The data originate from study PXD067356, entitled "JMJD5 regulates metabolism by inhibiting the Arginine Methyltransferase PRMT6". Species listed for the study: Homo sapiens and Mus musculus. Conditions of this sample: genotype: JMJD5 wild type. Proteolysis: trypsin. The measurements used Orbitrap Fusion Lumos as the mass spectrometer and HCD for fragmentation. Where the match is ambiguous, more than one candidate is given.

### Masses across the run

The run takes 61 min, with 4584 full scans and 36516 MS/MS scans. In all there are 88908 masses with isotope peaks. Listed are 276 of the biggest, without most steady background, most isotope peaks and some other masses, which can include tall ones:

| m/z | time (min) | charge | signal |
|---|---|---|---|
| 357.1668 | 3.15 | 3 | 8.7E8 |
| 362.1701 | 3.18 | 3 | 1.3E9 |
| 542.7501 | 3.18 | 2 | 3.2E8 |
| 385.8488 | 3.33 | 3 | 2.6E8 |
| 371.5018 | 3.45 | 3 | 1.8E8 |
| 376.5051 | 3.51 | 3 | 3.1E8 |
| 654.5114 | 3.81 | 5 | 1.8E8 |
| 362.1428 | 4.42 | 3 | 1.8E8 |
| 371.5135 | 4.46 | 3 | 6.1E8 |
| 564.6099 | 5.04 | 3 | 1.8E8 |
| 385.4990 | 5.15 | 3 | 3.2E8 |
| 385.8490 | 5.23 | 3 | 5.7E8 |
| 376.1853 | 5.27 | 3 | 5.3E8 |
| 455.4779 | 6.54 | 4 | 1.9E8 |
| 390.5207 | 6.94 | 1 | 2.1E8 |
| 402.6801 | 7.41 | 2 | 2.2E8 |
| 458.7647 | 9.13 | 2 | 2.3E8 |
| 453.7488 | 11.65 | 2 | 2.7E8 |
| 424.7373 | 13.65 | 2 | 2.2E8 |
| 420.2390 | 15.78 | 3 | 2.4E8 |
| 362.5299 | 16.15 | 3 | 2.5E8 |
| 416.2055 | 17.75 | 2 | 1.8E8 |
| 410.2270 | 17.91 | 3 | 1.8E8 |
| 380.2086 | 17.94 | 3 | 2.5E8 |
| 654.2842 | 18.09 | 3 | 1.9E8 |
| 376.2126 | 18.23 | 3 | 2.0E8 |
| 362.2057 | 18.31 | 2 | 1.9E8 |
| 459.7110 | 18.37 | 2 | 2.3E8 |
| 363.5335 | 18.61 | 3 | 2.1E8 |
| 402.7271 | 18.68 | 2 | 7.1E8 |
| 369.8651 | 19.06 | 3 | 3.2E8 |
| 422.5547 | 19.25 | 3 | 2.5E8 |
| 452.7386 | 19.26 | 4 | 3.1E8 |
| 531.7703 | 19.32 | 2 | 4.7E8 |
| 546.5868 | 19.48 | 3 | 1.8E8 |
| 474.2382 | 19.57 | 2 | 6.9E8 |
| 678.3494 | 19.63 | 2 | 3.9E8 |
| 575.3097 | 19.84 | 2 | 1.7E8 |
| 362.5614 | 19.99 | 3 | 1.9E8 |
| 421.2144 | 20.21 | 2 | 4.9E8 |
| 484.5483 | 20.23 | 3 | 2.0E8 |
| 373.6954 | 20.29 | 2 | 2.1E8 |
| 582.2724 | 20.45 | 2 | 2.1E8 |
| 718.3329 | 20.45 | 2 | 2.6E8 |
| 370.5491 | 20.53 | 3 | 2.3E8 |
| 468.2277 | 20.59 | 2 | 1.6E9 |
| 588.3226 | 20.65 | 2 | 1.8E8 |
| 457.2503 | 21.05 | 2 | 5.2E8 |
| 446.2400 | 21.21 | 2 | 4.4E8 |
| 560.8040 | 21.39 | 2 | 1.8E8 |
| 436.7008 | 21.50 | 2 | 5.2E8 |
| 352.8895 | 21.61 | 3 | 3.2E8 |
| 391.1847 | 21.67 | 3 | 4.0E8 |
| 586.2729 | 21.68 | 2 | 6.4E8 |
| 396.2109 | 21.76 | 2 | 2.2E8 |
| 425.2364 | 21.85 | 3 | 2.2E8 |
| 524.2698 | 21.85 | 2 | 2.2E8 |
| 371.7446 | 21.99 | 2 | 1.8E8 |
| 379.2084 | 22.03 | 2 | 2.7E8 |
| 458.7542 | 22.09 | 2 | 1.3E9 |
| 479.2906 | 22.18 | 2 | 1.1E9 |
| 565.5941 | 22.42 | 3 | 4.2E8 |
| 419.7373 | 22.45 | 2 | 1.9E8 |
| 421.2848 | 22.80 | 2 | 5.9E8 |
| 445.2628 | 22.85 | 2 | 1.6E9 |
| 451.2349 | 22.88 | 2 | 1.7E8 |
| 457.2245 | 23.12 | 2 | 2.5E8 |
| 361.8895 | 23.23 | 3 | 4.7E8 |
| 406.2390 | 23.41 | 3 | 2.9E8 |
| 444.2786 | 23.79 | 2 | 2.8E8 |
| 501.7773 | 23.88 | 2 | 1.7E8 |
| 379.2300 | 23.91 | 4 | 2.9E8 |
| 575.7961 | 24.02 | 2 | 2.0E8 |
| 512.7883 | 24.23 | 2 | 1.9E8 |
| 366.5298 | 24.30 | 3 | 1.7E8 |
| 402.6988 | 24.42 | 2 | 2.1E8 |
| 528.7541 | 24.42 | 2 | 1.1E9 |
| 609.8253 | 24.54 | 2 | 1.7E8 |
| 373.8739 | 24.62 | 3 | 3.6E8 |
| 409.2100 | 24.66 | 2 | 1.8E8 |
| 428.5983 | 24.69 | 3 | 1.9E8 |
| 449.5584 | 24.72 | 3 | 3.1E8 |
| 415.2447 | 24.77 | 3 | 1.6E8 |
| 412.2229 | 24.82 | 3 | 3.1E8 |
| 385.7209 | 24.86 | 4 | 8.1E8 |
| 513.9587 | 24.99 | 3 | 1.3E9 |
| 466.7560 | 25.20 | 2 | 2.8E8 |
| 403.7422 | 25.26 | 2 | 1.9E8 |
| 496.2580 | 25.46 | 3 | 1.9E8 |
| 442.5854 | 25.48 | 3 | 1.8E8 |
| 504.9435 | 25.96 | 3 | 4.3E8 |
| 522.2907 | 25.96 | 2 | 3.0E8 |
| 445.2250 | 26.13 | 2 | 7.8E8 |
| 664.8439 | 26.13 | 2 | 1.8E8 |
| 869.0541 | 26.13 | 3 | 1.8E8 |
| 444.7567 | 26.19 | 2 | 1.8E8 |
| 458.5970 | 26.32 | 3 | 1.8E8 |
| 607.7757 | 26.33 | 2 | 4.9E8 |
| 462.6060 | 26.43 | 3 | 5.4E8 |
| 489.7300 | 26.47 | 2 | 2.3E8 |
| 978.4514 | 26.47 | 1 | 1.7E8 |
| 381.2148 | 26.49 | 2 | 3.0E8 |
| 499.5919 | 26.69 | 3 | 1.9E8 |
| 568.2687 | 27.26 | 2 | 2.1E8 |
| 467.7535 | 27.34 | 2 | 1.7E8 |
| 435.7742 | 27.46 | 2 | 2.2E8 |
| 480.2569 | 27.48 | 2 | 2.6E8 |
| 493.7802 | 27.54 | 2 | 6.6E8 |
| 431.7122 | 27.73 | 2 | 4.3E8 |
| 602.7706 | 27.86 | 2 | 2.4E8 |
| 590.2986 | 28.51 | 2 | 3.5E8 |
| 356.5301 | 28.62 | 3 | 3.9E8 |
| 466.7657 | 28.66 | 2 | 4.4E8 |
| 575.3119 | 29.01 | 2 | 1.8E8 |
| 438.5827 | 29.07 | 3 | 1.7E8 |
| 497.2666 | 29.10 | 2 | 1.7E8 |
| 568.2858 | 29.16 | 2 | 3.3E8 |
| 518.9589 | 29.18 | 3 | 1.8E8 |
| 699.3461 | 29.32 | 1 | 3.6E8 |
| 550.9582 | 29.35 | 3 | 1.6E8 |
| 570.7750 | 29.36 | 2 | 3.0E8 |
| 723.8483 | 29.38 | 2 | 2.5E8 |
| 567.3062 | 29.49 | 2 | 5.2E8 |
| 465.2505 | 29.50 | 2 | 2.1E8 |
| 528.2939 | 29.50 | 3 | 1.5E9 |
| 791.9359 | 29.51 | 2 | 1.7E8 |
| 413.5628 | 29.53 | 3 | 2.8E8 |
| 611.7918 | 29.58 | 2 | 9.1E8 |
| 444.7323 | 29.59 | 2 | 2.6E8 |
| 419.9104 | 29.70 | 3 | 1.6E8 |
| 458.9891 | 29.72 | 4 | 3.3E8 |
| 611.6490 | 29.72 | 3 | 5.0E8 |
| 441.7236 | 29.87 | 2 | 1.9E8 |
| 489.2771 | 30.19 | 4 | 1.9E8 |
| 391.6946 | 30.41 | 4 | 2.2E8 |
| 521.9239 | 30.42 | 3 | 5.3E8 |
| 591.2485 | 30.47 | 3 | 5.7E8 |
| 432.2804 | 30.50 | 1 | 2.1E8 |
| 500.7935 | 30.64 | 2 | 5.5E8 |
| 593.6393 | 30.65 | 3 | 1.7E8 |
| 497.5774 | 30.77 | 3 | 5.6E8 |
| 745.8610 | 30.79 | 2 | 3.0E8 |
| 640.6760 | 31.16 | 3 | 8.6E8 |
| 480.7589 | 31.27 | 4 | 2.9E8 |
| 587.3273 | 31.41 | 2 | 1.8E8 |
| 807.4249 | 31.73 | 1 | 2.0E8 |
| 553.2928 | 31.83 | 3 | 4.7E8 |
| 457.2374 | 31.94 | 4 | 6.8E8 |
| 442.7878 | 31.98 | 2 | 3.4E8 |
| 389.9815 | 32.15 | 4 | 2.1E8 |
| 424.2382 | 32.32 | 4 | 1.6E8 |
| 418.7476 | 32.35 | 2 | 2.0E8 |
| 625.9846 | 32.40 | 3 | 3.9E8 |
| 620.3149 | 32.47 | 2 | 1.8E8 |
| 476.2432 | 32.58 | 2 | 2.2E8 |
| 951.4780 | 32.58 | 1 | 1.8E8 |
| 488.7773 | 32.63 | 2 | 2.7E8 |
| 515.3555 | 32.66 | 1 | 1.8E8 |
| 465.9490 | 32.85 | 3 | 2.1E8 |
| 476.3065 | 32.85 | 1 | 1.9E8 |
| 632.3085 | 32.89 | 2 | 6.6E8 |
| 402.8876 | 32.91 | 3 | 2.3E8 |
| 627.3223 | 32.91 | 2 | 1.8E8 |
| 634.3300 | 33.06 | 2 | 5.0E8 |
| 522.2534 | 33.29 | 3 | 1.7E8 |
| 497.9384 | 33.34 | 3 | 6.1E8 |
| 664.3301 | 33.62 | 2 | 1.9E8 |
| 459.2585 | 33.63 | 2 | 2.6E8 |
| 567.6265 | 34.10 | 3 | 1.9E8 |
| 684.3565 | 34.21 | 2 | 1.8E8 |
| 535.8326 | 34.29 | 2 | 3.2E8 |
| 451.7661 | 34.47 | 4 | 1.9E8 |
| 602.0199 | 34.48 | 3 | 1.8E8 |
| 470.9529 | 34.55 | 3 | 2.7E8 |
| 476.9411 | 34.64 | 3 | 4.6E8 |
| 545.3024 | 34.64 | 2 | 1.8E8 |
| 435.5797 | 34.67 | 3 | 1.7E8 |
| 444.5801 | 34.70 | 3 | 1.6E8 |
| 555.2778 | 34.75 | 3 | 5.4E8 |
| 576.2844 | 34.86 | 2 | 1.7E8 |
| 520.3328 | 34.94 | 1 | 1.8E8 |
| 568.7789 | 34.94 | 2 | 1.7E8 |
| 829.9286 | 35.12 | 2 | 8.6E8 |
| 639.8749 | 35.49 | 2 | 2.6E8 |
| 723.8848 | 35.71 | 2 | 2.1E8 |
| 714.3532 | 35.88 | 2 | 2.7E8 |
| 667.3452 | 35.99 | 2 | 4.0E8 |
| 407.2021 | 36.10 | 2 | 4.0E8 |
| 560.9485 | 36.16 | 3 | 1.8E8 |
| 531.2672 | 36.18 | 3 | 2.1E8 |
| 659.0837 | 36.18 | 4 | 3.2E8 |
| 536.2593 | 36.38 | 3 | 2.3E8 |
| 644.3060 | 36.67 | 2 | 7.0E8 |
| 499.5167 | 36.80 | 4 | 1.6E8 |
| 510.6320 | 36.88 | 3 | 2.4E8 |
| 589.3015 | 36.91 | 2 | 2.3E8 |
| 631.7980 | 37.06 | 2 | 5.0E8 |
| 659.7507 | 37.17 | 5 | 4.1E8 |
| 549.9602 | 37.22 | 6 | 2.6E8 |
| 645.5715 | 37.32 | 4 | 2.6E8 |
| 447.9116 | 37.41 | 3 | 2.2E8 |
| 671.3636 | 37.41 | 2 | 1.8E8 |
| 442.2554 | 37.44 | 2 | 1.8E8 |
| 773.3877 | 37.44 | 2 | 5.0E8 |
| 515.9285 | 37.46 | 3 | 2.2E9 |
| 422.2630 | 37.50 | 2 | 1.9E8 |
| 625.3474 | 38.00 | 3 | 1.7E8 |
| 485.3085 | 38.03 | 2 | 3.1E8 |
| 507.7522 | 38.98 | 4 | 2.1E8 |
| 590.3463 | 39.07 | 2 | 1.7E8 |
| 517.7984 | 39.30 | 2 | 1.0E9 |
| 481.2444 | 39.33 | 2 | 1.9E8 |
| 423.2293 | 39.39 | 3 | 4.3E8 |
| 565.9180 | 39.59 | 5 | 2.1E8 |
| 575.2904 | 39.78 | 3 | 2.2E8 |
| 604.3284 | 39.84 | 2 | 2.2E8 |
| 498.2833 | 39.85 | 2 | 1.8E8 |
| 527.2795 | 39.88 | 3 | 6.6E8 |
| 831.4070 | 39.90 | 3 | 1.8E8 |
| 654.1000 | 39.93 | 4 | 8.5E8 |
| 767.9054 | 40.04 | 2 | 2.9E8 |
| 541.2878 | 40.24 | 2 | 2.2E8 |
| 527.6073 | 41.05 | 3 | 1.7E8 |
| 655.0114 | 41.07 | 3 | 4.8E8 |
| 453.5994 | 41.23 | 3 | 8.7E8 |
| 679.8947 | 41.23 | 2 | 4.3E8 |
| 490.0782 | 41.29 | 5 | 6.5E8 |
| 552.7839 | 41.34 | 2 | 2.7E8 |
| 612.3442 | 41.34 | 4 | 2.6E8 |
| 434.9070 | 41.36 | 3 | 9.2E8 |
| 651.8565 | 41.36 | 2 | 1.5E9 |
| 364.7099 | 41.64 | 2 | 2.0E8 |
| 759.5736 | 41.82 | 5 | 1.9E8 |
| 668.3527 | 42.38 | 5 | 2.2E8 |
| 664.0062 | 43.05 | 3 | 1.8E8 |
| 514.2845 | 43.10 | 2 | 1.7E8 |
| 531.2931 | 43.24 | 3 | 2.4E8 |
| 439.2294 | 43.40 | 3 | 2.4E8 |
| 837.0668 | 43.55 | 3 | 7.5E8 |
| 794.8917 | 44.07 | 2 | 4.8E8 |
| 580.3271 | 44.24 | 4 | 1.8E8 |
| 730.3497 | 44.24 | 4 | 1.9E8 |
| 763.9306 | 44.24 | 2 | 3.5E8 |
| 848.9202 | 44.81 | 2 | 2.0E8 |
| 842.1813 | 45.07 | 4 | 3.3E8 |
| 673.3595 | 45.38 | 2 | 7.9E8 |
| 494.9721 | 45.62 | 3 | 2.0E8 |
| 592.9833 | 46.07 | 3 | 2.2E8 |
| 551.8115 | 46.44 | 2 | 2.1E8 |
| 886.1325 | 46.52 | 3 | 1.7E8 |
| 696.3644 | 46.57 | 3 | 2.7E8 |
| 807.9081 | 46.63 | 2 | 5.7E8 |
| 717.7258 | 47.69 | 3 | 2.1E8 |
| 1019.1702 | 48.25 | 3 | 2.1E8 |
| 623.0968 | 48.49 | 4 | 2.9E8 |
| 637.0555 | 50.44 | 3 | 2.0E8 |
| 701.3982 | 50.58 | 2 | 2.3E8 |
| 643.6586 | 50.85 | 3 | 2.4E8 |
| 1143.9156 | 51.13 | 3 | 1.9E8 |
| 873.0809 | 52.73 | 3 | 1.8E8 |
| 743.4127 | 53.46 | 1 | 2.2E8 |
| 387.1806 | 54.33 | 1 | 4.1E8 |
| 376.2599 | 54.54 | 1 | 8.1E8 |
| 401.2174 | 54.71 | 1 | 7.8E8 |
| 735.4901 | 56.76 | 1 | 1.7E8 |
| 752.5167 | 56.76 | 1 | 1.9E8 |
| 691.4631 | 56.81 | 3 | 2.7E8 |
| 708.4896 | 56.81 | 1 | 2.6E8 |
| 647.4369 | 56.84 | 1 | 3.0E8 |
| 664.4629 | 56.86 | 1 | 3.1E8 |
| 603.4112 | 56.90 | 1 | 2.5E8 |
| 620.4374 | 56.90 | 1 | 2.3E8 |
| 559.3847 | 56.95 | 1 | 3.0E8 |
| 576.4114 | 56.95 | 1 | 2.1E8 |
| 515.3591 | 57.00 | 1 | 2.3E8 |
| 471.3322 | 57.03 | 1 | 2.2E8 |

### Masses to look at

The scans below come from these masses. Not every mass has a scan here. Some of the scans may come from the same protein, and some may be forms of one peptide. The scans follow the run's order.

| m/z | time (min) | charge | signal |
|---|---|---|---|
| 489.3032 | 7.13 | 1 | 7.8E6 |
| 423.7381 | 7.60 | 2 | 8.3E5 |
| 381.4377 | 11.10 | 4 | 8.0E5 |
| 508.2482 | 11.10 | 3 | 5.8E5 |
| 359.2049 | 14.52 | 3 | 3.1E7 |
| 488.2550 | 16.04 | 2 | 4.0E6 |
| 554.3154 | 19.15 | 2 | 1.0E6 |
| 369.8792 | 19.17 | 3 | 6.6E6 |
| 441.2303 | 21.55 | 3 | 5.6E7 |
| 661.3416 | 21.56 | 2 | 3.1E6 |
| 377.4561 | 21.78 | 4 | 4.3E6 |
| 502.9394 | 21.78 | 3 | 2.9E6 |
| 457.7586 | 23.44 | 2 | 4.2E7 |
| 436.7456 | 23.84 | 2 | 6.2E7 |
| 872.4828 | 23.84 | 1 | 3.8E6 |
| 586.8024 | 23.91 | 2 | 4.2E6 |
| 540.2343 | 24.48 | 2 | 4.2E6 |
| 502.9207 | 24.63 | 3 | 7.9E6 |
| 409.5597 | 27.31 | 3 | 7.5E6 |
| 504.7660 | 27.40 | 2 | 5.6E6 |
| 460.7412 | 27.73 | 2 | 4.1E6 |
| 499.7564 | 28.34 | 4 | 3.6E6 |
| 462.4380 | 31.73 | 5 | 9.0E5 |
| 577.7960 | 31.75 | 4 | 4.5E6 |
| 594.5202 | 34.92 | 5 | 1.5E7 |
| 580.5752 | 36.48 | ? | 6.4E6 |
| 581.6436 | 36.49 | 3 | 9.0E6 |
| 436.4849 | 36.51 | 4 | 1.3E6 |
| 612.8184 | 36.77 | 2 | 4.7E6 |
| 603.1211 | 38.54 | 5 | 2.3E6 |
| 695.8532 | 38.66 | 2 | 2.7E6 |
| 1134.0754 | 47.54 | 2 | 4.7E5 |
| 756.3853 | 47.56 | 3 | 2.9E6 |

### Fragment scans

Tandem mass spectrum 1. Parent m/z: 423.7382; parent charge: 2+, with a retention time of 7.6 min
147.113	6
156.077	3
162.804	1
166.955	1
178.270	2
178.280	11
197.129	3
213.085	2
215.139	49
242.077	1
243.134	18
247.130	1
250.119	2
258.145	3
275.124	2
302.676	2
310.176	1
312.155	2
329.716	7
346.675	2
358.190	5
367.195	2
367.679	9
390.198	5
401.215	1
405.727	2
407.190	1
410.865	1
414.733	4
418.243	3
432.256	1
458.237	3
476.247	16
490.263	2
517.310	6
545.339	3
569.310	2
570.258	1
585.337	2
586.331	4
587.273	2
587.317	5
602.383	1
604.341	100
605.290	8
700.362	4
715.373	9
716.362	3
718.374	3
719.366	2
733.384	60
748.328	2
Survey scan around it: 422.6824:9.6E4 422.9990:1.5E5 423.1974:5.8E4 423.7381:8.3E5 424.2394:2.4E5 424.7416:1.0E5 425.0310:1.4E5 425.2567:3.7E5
Proposed peptide: LESVRDK
Conf.: 0.98
Alternatives: none
Annotated peaks: 147.11: y1, 215.14: a2, 243.13: b2, 302.68: y5^2, 312.16: b3-H2O, 358.19: y6-H2O^2, 367.20: y6^2, 401.22: y3-NH3, 414.73: precursor-H2O^2, 418.24: y3, 458.24: int. SVRD, 517.31: y4, 585.34: b5, 586.33: y5-H2O, 587.32: y5-NH3, 604.34: y5, 700.36: b6, 715.37: y6-H2O, 716.36: y6-NH3, 733.38: y6

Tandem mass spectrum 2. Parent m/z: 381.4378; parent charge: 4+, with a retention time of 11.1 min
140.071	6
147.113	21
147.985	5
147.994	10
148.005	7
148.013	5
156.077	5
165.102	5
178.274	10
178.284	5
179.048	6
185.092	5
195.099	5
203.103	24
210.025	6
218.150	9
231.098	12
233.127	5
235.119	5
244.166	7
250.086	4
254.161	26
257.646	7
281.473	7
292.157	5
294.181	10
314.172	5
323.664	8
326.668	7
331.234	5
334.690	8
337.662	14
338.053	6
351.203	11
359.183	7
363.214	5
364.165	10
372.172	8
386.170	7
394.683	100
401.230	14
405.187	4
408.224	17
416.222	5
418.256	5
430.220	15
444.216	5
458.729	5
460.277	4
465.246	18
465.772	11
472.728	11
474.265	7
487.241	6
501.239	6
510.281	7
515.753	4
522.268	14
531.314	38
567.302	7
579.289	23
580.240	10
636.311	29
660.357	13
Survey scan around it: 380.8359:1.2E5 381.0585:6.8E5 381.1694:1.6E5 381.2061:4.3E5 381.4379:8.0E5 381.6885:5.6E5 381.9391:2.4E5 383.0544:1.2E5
Proposed peptide: RRNSC[Carbamidomethyl]NVGGGGGGFK
Conf.: 0.99
Alternatives: none
Annotated peaks: 147.11: y1, 233.13: y5^2, 257.65: b4^2, 294.18: y2, 337.66: b5^2, 351.20: y3, 386.17: b6-NH3^2, 394.68: b6^2, 408.22: y4, 444.22: b7^2, 465.25: y5, 472.73: b8^2, 501.24: b9^2, 522.27: y6, 579.29: y7, 636.31: y8

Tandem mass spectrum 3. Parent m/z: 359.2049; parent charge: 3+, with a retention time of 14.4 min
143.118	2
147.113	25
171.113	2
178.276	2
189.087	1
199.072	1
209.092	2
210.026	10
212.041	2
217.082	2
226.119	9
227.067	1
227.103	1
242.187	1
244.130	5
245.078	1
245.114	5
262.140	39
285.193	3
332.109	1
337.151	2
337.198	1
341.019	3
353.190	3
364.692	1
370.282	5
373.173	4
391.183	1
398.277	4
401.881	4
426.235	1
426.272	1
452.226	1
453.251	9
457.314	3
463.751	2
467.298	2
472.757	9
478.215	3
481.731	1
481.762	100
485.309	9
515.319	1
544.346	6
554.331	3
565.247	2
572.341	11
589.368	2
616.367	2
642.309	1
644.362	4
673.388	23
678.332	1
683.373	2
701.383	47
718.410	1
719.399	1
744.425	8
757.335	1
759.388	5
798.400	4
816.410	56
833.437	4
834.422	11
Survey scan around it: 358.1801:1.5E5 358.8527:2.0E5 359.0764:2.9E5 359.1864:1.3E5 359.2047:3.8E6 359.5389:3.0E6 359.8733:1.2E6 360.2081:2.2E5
Proposed peptide: unknown

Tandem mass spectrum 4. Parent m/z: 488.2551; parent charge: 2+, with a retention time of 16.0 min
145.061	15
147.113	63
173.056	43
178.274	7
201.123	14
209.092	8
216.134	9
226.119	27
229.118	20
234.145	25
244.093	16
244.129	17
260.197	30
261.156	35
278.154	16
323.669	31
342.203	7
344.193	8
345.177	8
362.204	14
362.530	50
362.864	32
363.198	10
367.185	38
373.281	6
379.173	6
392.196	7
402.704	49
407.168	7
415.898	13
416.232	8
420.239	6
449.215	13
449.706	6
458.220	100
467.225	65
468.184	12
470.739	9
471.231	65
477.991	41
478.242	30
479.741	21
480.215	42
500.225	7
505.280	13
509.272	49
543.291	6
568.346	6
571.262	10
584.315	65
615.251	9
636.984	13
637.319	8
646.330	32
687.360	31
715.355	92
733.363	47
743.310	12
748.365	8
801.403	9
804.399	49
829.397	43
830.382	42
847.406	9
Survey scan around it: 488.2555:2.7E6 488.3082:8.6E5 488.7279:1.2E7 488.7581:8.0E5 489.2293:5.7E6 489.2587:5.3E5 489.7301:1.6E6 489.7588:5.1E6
Proposed peptide: ARGADLMNK
Conf.: 0.99
Alternatives: none
Annotated peaks: 147.11: y1, 244.09: int. GAD, 244.13: y2-NH3, 261.16: y2, 392.20: y3, 471.23: b5, 479.74: precursor-NH3^2, 505.28: y4, 584.32: b6, 687.36: a7, 715.36: b7, 748.37: y7, 801.40: a8, 829.40: b8

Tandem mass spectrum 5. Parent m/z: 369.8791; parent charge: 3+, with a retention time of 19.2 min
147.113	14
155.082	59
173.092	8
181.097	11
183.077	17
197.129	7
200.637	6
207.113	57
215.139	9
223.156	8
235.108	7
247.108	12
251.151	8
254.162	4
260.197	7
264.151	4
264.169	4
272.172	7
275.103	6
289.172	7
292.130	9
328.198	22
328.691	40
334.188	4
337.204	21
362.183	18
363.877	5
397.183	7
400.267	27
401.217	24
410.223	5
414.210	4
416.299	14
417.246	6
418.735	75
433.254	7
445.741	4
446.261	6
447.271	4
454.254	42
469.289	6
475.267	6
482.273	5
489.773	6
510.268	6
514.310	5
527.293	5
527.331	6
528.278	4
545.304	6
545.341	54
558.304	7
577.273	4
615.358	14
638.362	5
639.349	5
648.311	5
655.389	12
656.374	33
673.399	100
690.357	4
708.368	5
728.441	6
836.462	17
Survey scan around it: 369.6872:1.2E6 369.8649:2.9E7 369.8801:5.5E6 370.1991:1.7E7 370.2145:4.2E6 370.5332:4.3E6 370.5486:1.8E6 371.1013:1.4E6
Proposed peptide: EIHITNPRK
Conf.: 0.90
Alternatives: none
Annotated peaks: 147.11: y1, 200.64: y3^2, 215.14: a2, 289.17: y7^3, 362.18: b3-H2O, 363.88: precursor-H2O^3, 400.27: y3, 433.25: y7^2, 475.27: b4-H2O, 514.31: y4, 615.36: y5, 690.36: b6-H2O, 708.37: b6, 728.44: y6
Likely interfering peptide: EAAYQERLK [z=3] - 260.20: y2, 416.30: y3, 545.34: y4, 673.40: y5, 836.46: y6

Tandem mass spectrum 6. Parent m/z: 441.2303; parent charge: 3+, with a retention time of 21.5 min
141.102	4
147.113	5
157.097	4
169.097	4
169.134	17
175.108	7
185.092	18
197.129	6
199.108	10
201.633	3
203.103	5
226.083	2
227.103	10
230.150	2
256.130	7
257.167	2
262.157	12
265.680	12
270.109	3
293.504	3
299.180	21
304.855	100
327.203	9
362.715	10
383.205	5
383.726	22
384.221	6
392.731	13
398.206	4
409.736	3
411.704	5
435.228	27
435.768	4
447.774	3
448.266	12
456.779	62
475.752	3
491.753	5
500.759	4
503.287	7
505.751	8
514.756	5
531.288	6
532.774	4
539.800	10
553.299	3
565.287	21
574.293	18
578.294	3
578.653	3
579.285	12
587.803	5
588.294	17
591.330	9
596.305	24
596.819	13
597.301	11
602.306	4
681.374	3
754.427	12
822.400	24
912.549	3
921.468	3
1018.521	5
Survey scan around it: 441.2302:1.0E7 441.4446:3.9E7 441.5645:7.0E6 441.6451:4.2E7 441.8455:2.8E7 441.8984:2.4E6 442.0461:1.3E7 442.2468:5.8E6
Proposed peptide: ENGWRARSAFK
Conf.: 0.90
Alternatives: none
Annotated peaks: 147.11: y1, 226.08: b2-H2O, 409.74: y7-NH3^2, 435.23: precursor-H2O^3, 505.75: b9-H2O^2, 514.76: b9^2, 531.29: y9-NH3^2, 539.80: y9^2, 579.29: b10-H2O^2, 588.29: b10^2, 591.33: y5-NH3, 596.82: y10^2

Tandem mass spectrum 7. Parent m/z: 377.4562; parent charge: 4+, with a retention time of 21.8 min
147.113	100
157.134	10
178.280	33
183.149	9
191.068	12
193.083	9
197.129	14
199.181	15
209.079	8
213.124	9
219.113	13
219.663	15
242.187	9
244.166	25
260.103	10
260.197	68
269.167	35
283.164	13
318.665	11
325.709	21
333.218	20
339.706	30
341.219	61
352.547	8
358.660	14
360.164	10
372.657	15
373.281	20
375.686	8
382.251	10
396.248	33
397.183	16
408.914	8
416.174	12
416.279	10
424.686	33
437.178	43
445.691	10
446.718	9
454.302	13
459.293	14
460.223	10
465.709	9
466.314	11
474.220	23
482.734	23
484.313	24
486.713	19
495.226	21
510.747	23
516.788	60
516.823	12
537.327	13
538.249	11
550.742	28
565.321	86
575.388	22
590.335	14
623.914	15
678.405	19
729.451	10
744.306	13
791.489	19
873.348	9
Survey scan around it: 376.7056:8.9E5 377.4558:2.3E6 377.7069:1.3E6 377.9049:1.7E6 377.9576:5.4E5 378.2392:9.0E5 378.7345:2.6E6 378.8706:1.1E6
Proposed peptide: NGERPSHEVQIIK
Conf.: 0.90
Alternatives: none
Annotated peaks: 147.11: y1, 242.19: y2-H2O, 260.20: y2, 373.28: y3, 445.69: b8-NH3^2, 484.31: y4-NH3, 495.23: b9-NH3^2, 516.79: y9-H2O^2, 729.45: y6
Likely interfering peptide: ALRSHILPPK [z=3] - 244.17: y2, 341.22: y3, 454.30: y4, 565.32: b5, 678.41: b6, 791.49: b7

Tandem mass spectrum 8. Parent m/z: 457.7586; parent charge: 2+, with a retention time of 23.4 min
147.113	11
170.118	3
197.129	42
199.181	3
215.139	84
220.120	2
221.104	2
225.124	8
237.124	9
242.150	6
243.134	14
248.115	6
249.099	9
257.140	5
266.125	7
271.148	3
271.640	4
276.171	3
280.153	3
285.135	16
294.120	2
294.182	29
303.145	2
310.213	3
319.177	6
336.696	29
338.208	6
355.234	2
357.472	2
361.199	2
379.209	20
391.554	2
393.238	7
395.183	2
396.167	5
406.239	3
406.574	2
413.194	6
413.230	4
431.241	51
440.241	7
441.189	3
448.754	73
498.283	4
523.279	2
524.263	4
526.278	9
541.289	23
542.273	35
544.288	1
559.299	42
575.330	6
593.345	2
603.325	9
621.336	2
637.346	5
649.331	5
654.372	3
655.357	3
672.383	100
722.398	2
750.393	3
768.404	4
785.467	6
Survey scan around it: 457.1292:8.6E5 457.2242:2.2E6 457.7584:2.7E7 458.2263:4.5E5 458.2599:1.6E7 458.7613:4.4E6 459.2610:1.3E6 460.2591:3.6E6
Proposed peptide: EIIQHFK
Conf.: 0.99
Alternatives: none
Annotated peaks: 147.11: y1, 215.14: a2, 225.12: b2-H2O, 242.15: int. IQ, 243.13: b2, 257.14: int. HF-CO, 266.13: int. QH, 271.64: y4-NH3^2, 276.17: y2-H2O, 280.15: y4^2, 285.14: int. HF, 294.18: y2, 336.70: y5^2, 338.21: b3-H2O, 355.23: int. IIQ, 379.21: int. IQH, 393.24: y6^2, 413.19: int. QHF, 413.23: y3-H2O, 431.24: y3, 448.75: precursor-H2O^2, 526.28: int. IQHF, 541.29: y4-H2O, 542.27: y4-NH3, 559.30: y4, 593.35: a5, 603.33: b5-H2O, 621.34: b5, 655.36: y5-NH3, 672.38: y5, 750.39: b6-H2O, 768.40: b6, 785.47: y6

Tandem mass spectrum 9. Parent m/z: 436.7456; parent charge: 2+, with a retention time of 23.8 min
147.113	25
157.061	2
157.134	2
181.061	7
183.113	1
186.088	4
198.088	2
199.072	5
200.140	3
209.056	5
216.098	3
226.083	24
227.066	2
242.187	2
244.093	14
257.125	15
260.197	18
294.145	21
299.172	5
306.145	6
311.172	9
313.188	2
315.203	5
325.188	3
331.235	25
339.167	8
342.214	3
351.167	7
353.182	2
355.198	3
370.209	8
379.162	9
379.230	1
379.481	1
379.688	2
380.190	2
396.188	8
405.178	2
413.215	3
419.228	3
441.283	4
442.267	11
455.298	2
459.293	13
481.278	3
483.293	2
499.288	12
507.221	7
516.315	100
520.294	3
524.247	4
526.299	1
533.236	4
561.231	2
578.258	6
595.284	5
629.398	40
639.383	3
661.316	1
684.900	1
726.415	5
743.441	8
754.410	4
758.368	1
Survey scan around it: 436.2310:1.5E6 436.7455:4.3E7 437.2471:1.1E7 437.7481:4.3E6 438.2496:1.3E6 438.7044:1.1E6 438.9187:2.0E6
Proposed peptide: ENLGQALK
Conf.: 0.99
Alternatives: none
Annotated peaks: 147.11: y1, 186.09: int. GQ, 216.10: a2, 226.08: b2-H2O, 227.07: b2-NH3, 242.19: y2-H2O, 244.09: b2, 257.13: int. GQA, 260.20: y2, 299.17: int. LGQ, 313.19: int. QAL, 315.20: y6^2, 331.24: y3, 339.17: b3-H2O, 370.21: int. LGQA, 396.19: b4-H2O, 413.22: int. NLGQ, 441.28: y4-H2O, 442.27: y4-NH3, 459.29: y4, 499.29: y5-NH3, 516.32: y5, 524.25: b5-H2O, 595.28: b6-H2O, 629.40: y6, 726.42: y7-NH3, 743.44: y7

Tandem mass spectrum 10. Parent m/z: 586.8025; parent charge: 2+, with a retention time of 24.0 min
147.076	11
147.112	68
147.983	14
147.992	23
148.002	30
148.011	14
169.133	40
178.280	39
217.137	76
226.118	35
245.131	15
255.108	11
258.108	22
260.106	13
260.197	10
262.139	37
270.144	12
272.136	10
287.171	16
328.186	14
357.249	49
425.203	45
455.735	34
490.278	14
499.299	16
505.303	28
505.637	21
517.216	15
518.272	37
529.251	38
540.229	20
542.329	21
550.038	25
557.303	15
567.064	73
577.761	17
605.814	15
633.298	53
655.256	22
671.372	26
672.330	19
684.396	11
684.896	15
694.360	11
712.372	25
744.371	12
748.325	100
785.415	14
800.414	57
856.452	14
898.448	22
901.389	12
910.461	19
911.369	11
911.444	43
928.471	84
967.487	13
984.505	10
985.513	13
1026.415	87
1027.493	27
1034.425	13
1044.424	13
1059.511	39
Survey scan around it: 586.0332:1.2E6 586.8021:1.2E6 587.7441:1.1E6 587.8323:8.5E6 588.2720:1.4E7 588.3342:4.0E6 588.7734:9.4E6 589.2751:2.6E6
Proposed peptide: IMQEEGQPLK
Conf.: 0.99
Alternatives: none
Annotated peaks: 147.11: y1, 217.14: a2, 245.13: b2, 260.20: y2, 357.25: y3, 455.74: y8-H2O^2, 542.33: y5, 671.37: y6, 800.41: y7, 910.46: y8-H2O, 911.44: y8-NH3, 928.47: y8, 1059.51: y9

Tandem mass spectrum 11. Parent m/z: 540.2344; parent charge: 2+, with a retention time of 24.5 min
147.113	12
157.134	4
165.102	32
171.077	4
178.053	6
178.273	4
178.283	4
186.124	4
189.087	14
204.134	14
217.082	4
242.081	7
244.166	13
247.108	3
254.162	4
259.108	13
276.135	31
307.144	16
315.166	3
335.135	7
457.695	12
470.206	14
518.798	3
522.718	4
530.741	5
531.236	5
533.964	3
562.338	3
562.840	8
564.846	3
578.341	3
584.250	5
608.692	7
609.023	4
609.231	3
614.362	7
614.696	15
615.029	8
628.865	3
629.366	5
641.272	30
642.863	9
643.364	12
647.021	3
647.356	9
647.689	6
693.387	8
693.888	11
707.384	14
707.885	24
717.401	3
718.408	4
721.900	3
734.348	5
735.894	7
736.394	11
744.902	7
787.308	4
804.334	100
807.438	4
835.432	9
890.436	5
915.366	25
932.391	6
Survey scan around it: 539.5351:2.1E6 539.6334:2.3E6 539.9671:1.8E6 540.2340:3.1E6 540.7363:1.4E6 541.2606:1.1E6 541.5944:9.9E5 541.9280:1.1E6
Proposed peptide: FQYGNYC[Carbamidomethyl]K
Conf.: 0.99
Alternatives: none
Annotated peaks: 147.11: y1, 259.11: b2-NH3, 276.14: b2, 307.14: y2, 335.14: int. YGN, 470.21: y3, 584.25: y4, 641.27: y5, 787.31: y6-NH3, 804.33: y6, 915.37: y7-NH3, 932.39: y7

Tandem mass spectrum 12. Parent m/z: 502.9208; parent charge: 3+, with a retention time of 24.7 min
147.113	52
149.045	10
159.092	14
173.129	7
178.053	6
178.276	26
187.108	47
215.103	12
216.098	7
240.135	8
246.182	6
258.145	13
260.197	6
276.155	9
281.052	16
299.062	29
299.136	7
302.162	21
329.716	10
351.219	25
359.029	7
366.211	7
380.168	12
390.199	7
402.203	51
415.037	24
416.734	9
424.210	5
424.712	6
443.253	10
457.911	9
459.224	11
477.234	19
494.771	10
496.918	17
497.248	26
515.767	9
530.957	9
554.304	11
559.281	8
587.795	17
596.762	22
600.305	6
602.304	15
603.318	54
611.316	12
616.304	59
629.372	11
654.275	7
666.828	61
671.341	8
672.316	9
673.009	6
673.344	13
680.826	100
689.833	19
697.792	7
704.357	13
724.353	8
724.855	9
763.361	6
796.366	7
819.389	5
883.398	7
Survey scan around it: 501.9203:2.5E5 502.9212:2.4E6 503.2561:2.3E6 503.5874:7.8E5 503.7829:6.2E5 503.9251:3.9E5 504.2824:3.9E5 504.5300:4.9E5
Proposed peptide: RFRPMDNLSGGEK
Conf.: 0.99
Alternatives: none
Annotated peaks: 147.11: y1, 258.15: y2-H2O, 276.16: y2, 390.20: y4, 402.20: b6^2, 443.25: b3-NH3, 459.22: b7^2, 477.23: y5, 496.92: precursor-H2O^3, 497.25: precursor-NH3^3, 515.77: b8^2, 559.28: b9^2, 587.80: b10^2, 616.30: b11^2, 666.83: y12-H2O^2, 671.34: b5-NH3, 672.32: b12-NH3^2, 680.83: b12^2, 704.36: y7, 819.39: y8

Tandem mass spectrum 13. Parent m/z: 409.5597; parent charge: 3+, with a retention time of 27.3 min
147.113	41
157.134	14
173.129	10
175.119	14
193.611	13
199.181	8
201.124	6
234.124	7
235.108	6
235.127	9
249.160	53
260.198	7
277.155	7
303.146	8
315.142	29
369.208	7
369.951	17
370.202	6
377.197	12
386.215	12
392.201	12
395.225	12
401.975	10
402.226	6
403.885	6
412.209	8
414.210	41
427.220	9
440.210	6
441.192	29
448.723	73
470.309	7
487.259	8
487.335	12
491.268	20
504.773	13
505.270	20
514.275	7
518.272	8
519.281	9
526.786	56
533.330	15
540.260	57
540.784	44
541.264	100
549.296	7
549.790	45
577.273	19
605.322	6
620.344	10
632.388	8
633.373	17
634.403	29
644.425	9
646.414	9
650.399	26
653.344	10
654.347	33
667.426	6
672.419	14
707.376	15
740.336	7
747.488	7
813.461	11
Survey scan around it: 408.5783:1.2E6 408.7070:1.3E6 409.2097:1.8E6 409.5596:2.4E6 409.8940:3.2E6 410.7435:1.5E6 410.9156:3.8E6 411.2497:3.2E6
Proposed peptide: [Carbamyl]-RDVYYRLAK
Conf.: 0.80
Alternatives: none
Annotated peaks: 147.11: y1, 201.12: y2-NH3, 315.14: b2, 386.22: a3, 403.89: precursor-NH3^3, 414.21: b3, 440.21: b6-NH3^2, 448.72: b6^2, 470.31: y4-NH3, 487.34: y4, 505.27: b7^2, 540.78: b8^2, 577.27: b4, 633.37: y5-NH3, 650.40: y5, 740.34: b5, 813.46: y6

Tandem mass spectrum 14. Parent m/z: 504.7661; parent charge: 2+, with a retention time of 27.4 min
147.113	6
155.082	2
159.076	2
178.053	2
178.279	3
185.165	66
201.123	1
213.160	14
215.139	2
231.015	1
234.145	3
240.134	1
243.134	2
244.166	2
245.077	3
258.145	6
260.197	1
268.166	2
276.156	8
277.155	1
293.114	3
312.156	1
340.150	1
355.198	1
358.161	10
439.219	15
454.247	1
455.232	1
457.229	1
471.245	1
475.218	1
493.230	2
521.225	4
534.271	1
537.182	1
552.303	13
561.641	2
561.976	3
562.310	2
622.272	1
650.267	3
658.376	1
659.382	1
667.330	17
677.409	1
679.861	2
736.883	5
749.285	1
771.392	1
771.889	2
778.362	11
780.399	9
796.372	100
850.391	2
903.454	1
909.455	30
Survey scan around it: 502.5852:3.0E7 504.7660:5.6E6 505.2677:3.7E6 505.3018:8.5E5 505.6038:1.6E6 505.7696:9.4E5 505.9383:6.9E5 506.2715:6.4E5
Proposed peptide: VIEDIYEK
Conf.: 0.99
Alternatives: none
Annotated peaks: 147.11: y1, 185.17: a2, 213.16: b2, 215.14: int. IE-CO, 243.13: int. IE, 245.08: int. ED, 258.15: y2-H2O, 276.16: y2, 277.16: int. IY, 293.11: int. YE, 340.15: int. IED-H2O, 358.16: int. IED, 439.22: y3, 455.23: y7^2, 457.23: b4, 471.25: int. IEDI, 521.23: int. EDIY, 552.30: y4, 667.33: y5, 778.36: y6-H2O, 796.37: y6, 909.46: y7

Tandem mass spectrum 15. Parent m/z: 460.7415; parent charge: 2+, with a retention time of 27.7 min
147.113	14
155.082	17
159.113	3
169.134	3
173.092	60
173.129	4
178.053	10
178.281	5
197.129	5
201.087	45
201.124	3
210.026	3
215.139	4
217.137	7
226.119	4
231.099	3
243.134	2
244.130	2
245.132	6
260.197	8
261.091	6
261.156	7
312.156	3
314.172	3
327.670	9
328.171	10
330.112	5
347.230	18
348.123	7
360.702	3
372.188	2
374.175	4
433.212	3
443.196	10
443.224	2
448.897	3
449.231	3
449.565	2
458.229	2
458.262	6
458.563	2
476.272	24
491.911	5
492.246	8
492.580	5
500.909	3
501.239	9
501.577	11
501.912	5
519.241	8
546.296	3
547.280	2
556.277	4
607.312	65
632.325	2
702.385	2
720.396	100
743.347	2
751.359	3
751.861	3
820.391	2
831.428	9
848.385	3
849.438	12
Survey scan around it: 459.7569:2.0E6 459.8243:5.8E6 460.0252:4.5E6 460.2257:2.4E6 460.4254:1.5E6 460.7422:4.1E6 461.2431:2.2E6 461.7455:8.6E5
Proposed peptide: AEIMESIK
Conf.: 0.99
Alternatives: none
Annotated peaks: 147.11: y1, 173.09: a2, 173.13: int. SI-CO, 201.09: b2, 201.12: int. SI, 215.14: int. EI-CO, 217.14: int. IM-CO, 243.13: int. EI, 245.13: int. IM, 260.20: y2, 261.09: int. ME, 314.17: b3, 330.11: int. MES-H2O, 347.23: y3, 348.12: int. MES, 360.70: y6^2, 374.18: int. EIM, 458.26: y4-H2O, 476.27: y4, 607.31: y5, 702.39: y6-H2O, 720.40: y6, 831.43: y7-H2O, 849.44: y7

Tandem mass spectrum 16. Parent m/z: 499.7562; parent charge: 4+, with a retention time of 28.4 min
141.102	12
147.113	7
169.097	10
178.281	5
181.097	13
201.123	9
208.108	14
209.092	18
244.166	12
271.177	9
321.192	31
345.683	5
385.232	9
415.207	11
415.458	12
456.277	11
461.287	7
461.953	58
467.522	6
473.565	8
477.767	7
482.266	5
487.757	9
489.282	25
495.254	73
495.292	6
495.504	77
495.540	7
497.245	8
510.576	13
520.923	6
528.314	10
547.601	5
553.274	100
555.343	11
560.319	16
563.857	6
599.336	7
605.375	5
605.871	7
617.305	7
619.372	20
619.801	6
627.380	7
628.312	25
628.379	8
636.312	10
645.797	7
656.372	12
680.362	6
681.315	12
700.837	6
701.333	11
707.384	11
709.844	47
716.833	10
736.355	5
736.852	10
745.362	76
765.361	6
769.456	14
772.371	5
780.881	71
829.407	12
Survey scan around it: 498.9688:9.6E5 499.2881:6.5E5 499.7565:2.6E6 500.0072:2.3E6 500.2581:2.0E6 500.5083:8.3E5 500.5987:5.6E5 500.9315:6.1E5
Proposed peptide: QPIPAAYNRYDQERFK
Conf.: 0.90
Alternatives: none
Annotated peaks: 141.10: int. PA-CO, 147.11: y1, 169.10: int. PA, 208.11: b2-H2O, 209.09: b2-NH3, 321.19: b3-H2O, 345.68: y5-NH3^2, 415.21: y13^4, 415.46: y13^4 13C, 473.57: y10^3, 489.28: b5-H2O, 495.25: precursor-H2O^4, 495.50: precursor-NH3^4, 497.25: y11^3, 520.92: y12^3, 553.27: y13^3, 560.32: b6-H2O, 617.31: b15^3, 619.80: y9-NH3^2, 628.31: y9^2, 636.31: b11-H2O^2, 700.84: b12-NH3^2, 701.33: y10-NH3^2, 707.38: y5, 709.84: y10^2, 736.36: y11-H2O^2, 736.85: y11-NH3^2, 745.36: y11^2, 765.36: b13-NH3^2, 772.37: y12-NH3^2, 780.88: y12^2, 829.41: y13^2

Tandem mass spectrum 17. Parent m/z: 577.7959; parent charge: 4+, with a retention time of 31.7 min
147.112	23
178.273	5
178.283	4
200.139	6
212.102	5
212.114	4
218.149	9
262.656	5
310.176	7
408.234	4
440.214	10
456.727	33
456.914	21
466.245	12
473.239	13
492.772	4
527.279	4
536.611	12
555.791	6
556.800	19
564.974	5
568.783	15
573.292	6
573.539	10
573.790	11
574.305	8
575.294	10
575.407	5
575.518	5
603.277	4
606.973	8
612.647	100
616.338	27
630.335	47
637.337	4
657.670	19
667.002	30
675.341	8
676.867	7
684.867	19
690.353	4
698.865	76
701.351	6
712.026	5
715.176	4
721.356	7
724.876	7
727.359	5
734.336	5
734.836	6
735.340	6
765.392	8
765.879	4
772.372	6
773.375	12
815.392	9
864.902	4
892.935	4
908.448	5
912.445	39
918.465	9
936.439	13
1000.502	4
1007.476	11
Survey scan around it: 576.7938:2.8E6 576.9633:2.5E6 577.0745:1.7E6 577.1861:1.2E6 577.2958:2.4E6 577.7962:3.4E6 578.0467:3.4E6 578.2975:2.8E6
Proposed peptide: RNPRPVTYQFHPNLDYYK
Conf.: 0.99
Alternatives: none
Annotated peaks: 147.11: y1, 212.10: int. NP, 262.66: b4^2, 310.18: y2, 440.21: int. PNLD, 456.73: y7^2, 466.25: b11^3, 473.24: y3, 492.77: b8^2, 536.61: b13^3, 556.80: b9^2, 573.29: precursor-H2O^4, 573.54: precursor-NH3^4, 573.79: precursor-NH3^4 13C, 574.31: b14^3, 603.28: int. PNLDY, 612.65: b15^3, 630.34: b10^2, 667.00: b16^3, 690.35: b11-NH3^2, 698.87: b11^2, 701.35: y5, 721.36: b17^3, 735.34: y11-H2O^2, 815.39: y6, 892.94: y14^2, 912.45: y7, 918.47: b15^2

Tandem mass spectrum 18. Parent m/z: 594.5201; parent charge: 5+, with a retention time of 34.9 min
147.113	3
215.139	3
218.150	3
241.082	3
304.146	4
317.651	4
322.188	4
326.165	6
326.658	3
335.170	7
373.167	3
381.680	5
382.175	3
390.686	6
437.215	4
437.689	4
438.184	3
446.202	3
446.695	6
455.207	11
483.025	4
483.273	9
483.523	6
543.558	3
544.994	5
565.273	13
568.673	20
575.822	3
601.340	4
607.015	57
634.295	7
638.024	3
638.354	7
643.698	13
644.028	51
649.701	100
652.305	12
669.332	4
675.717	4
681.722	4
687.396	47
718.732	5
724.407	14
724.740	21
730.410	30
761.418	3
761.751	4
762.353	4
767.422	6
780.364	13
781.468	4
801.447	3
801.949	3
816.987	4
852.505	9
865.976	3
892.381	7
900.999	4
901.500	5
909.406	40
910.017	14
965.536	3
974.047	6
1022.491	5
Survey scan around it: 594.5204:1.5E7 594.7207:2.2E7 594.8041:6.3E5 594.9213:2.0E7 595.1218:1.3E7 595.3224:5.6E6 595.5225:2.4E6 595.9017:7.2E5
Proposed peptide: ALHDQSQELQDAAGHRQLLLRELQAK
Conf.: 0.99
Alternatives: none
Annotated peaks: 147.11: y1, 218.15: y2, 317.65: b6-H2O^2, 322.19: b3, 326.66: b6^2, 381.68: b7-H2O^2, 382.18: b7-NH3^2, 390.69: b7^2, 437.22: b4, 446.20: b8-H2O^2, 446.70: b8-NH3^2, 455.21: b8^2, 544.99: y14^3, 565.27: b5, 568.67: y15^3, 607.02: y16^3, 634.30: b6-H2O, 649.70: y17^3, 652.31: b6, 687.40: y18^3, 730.41: y19^3, 762.35: b7-H2O, 780.36: b7, 781.47: y13^2, 816.99: y14^2, 852.51: y15^2, 892.38: b8-NH3, 901.50: y16-NH3^2, 909.41: b8, 910.02: y16^2, 965.54: y17-NH3^2, 974.05: y17^2, 1022.49: b9

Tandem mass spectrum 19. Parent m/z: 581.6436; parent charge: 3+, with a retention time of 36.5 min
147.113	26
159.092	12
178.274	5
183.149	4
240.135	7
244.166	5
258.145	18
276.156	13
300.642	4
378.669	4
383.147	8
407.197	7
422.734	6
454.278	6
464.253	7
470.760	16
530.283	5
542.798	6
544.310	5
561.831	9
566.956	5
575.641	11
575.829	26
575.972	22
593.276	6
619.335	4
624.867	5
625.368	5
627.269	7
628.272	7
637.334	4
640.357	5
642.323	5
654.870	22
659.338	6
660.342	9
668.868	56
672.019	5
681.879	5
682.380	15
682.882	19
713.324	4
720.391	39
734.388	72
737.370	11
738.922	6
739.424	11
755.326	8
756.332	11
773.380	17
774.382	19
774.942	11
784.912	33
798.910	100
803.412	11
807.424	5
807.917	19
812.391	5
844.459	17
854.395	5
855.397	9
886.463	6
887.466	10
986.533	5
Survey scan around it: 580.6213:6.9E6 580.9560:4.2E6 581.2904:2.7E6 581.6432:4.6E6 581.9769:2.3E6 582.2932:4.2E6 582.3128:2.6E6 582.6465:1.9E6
Proposed peptide: RIPSWSGRPIWMEK
Conf.: 0.99
Alternatives: none
Annotated peaks: 147.11: y1, 159.09: immonium W, 258.15: y2-H2O, 276.16: y2, 407.20: y3, 454.28: b4, 470.76: b8^2, 575.64: precursor-H2O^3, 575.83: b10^2, 575.97: precursor-NH3^3, 593.28: y4, 640.36: b5, 668.87: b11^2, 734.39: b12^2, 737.37: y12^2, 784.91: y13-H2O^2, 798.91: b13^2, 803.41: y6

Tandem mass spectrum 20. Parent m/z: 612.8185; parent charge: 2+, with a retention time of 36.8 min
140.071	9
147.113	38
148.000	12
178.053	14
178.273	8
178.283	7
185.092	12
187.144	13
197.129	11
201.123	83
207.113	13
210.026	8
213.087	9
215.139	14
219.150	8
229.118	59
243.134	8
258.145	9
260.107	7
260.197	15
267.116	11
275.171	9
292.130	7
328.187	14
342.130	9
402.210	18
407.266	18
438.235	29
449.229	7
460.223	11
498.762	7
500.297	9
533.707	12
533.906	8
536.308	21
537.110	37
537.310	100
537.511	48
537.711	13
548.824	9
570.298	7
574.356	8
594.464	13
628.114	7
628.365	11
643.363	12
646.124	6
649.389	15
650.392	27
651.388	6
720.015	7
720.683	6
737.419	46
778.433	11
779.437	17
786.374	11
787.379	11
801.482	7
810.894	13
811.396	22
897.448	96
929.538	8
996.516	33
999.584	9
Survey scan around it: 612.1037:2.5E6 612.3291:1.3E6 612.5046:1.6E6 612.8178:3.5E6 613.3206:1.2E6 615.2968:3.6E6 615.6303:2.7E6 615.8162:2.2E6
Proposed peptide: DLVC[Carbamidomethyl]SIVYQK
Conf.: 0.99
Alternatives: none
Annotated peaks: 147.11: y1, 201.12: a2, 229.12: b2, 258.15: y2-NH3, 260.11: int. VC[Carbamidomethyl], 275.17: y2, 292.13: int. YQ, 328.19: b3, 438.24: y3, 449.23: y7^2, 460.22: int. LVC[Carbamidomethyl]S, 498.76: y8^2, 650.39: y5, 737.42: y6, 897.45: y7, 996.52: y8

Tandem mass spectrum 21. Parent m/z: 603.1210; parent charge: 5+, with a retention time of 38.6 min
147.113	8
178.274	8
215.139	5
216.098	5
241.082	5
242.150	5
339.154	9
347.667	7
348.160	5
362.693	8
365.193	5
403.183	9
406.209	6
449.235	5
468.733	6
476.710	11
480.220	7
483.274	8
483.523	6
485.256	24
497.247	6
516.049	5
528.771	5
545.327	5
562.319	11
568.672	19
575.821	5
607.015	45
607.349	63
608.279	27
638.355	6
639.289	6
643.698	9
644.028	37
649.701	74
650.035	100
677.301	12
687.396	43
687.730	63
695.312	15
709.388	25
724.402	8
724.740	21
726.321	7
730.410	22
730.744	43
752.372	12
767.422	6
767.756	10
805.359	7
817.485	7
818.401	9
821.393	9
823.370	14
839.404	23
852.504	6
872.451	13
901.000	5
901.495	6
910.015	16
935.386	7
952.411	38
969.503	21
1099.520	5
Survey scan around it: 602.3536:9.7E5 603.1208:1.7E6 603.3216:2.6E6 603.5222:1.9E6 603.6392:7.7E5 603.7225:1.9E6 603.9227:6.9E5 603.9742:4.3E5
Proposed peptide: [Carbamyl]-ALHDQSQELQDAAGHRQLLLRELQAK
Conf.: 0.35
Alternatives: none
Annotated peaks: 147.11: y1, 339.15: b6-H2O^2, 348.16: b6^2, 365.19: b3, 403.18: b7-H2O^2, 476.71: b8^2, 480.22: b4, 568.67: y15^3, 607.02: y16^3, 607.35: y16^3 13C, 608.28: b5, 649.70: y17^3, 650.04: y17^3 13C, 677.30: b6-H2O, 687.40: y18^3, 687.73: y18^3 13C, 695.31: b6, 730.41: y19^3, 730.74: y19^3 13C, 805.36: b7-H2O, 823.37: b7, 852.50: y15^2, 910.02: y16^2, 935.39: b8-NH3, 952.41: b8

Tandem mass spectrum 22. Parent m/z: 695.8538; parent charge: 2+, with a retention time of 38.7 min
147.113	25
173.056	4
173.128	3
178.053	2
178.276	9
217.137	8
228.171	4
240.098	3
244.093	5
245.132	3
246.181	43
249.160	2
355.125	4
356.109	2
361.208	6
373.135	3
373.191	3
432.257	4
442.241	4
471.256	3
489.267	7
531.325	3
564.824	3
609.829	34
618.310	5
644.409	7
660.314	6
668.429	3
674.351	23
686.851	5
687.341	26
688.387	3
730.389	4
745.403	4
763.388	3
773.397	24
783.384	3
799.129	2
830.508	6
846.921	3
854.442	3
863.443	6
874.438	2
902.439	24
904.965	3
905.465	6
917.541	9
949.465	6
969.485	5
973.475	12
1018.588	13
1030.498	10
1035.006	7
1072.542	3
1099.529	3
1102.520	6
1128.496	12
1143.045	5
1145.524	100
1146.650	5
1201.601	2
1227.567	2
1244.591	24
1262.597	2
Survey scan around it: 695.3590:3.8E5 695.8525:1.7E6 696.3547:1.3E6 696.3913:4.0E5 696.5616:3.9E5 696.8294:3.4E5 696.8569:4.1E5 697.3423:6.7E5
Proposed peptide: [Carbamyl]-ELRSMIEQDVK
Conf.: 0.90
Alternatives: none
Annotated peaks: 147.11: y1, 173.06: b1, 217.14: int. MI-CO, 228.17: y2-H2O, 244.09: int. QD, 245.13: int. MI, 246.18: y2, 355.13: int. EQD-H2O, 361.21: y3, 373.14: int. EQD, 442.24: b3, 471.26: y4-H2O, 489.27: y4, 609.83: y10^2, 618.31: y5, 660.31: b5, 686.85: precursor-H2O^2, 687.34: precursor-NH3^2, 745.40: a6, 773.40: b6, 902.44: b7, 949.47: y8, 1030.50: b8, 1128.50: b9-NH3, 1145.52: b9, 1227.57: b10-NH3, 1244.59: b10

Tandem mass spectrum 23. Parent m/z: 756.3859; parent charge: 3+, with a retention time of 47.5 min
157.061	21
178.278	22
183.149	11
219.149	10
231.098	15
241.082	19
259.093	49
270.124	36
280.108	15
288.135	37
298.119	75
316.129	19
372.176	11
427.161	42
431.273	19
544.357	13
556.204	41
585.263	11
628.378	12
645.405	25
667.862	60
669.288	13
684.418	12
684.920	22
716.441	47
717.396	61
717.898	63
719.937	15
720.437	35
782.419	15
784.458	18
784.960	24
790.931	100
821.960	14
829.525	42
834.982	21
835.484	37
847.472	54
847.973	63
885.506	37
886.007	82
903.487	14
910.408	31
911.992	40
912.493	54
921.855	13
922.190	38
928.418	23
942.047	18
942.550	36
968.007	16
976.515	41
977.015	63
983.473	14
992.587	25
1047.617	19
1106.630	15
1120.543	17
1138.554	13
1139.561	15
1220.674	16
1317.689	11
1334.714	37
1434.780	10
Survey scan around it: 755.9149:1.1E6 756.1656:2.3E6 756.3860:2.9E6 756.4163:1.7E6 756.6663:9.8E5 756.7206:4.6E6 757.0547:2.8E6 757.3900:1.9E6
Proposed peptide: EWEELFVNNNYLATIRQK
Conf.: 0.99
Alternatives: none
Annotated peaks: 231.10: int. EE-CO, 241.08: int. EE-H2O, 259.09: int. EE, 288.14: a2, 298.12: b2-H2O, 316.13: b2, 372.18: int. EEL, 427.16: b3-H2O, 431.27: y3, 544.36: y4, 556.20: b4-H2O, 628.38: y5-NH3, 645.41: y5, 667.86: y11^2, 669.29: b5-H2O, 716.44: y6, 717.40: y12^2, 717.90: y12^2 13C, 782.42: y13-NH3^2, 790.93: y13^2, 829.53: y7, 847.47: y14^2, 847.97: y14^2 13C, 903.49: y15-NH3^2, 911.99: y15^2, 912.49: y15^2 13C, 968.01: y16-NH3^2, 976.52: y16^2, 977.02: y16^2 13C, 992.59: y8, 1106.63: y9, 1220.67: y10, 1317.69: y11-NH3, 1334.71: y11

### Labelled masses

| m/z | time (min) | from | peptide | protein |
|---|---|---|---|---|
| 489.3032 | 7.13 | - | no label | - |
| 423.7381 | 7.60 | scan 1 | LESVRDK | SMC1A |
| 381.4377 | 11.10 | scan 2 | RRNSC[Carbamidomethyl]NVGGGGGGFK | MEPCE |
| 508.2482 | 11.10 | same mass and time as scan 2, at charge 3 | RRNSC[Carbamidomethyl]NVGGGGGGFK | MEPCE |
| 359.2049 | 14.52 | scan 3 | no label | - |
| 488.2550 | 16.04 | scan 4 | ARGADLMNK | TBC1D5 |
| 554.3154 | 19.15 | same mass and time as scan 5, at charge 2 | EIHITNPRK | TBC1D5 |
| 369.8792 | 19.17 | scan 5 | EIHITNPRK | TBC1D5 |
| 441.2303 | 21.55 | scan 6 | ENGWRARSAFK | FTSJ1 |
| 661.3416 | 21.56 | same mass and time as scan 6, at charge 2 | ENGWRARSAFK | FTSJ1 |
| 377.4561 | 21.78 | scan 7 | NGERPSHEVQIIK | AQR |
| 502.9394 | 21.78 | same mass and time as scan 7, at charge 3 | NGERPSHEVQIIK | AQR |
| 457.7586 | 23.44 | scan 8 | EIIQHFK | FTSJ1 |
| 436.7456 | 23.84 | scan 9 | ENLGQALK | HAUS5 |
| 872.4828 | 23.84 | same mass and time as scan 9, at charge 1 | ENLGQALK | HAUS5 |
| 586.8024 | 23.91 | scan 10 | IMQEEGQPLK | CCDC47 |
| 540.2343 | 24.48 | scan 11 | FQYGNYC[Carbamidomethyl]K | MEPCE |
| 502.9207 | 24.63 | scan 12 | RFRPMDNLSGGEK | SMC1A |
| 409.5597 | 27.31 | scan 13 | [Carbamyl]-RDVYYRLAK (uncertain) | FTSJ1, if the peptide is right |
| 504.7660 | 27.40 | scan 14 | VIEDIYEK | AQR |
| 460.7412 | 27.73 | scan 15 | AEIMESIK | SMC1A |
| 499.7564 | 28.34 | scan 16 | QPIPAAYNRYDQERFK | CDC73 |
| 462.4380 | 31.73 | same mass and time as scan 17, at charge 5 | RNPRPVTYQFHPNLDYYK | TBC1D5 |
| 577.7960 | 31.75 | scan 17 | RNPRPVTYQFHPNLDYYK | TBC1D5 |
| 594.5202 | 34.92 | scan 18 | ALHDQSQELQDAAGHRQLLLRELQAK | HAUS5 |
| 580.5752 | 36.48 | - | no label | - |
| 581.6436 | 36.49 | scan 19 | RIPSWSGRPIWMEK | PRKD3 |
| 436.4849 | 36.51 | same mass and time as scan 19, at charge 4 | RIPSWSGRPIWMEK | PRKD3 |
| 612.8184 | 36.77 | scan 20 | DLVC[Carbamidomethyl]SIVYQK | PRKD3 |
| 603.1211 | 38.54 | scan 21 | [Carbamyl]-ALHDQSQELQDAAGHRQLLLRELQAK (only a guess) | HAUS5, if the peptide is right |
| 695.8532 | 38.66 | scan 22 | [Carbamyl]-ELRSMIEQDVK | TBC1D5 |
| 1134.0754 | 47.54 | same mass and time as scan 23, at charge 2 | EWEELFVNNNYLATIRQK | TBC1D5 |
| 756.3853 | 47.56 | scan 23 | EWEELFVNNNYLATIRQK | TBC1D5 |

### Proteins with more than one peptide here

- Scans 1, 12 and 15: 3 peptides of Structural maintenance of chromosomes protein 1A (SMC1A, Q14683). These scans cover residues 501-508, 1031-1037 and 1121-1133 of its 1233 residues.
- Scans 2 and 11: 2 peptides of 7SK snRNA methylphosphate capping enzyme (MEPCE, Q7L2J0). These scans cover residues 149-163 and 413-420 of its 689 residues.
- Scans 4, 5, 17, 22 and 23: 5 peptides of TBC1 domain family member 5 (TBC1D5, Q92609). These scans cover residues 58-75, 121-129, 158-168 and 416-442 of its 795 residues.
- Scans 6 and 8: 2 peptides of tRNA (cytidine(32)/guanosine(34)-2'-O)-methyltransferase (FTSJ1, Q9UET6). These scans cover residues 18-28 and 100-106 of its 329 residues. Scan 13 may belong here too.
- Scans 7 and 14: 2 peptides of RNA helicase aquarius (AQR, O60306). These scans cover residues 45-52 and 1344-1356 of its 1485 residues.
- Scans 9 and 18: 2 peptides of HAUS augmin-like complex subunit 5 (HAUS5, O94927). These scans cover residues 357-382 and 565-572 of its 633 residues. Scan 21 may belong here too.
- Scans 19 and 20: 2 peptides of Serine/threonine-protein kinase D3 (PRKD3, O94806). These scans cover residues 87-96 and 249-262 of its 890 residues.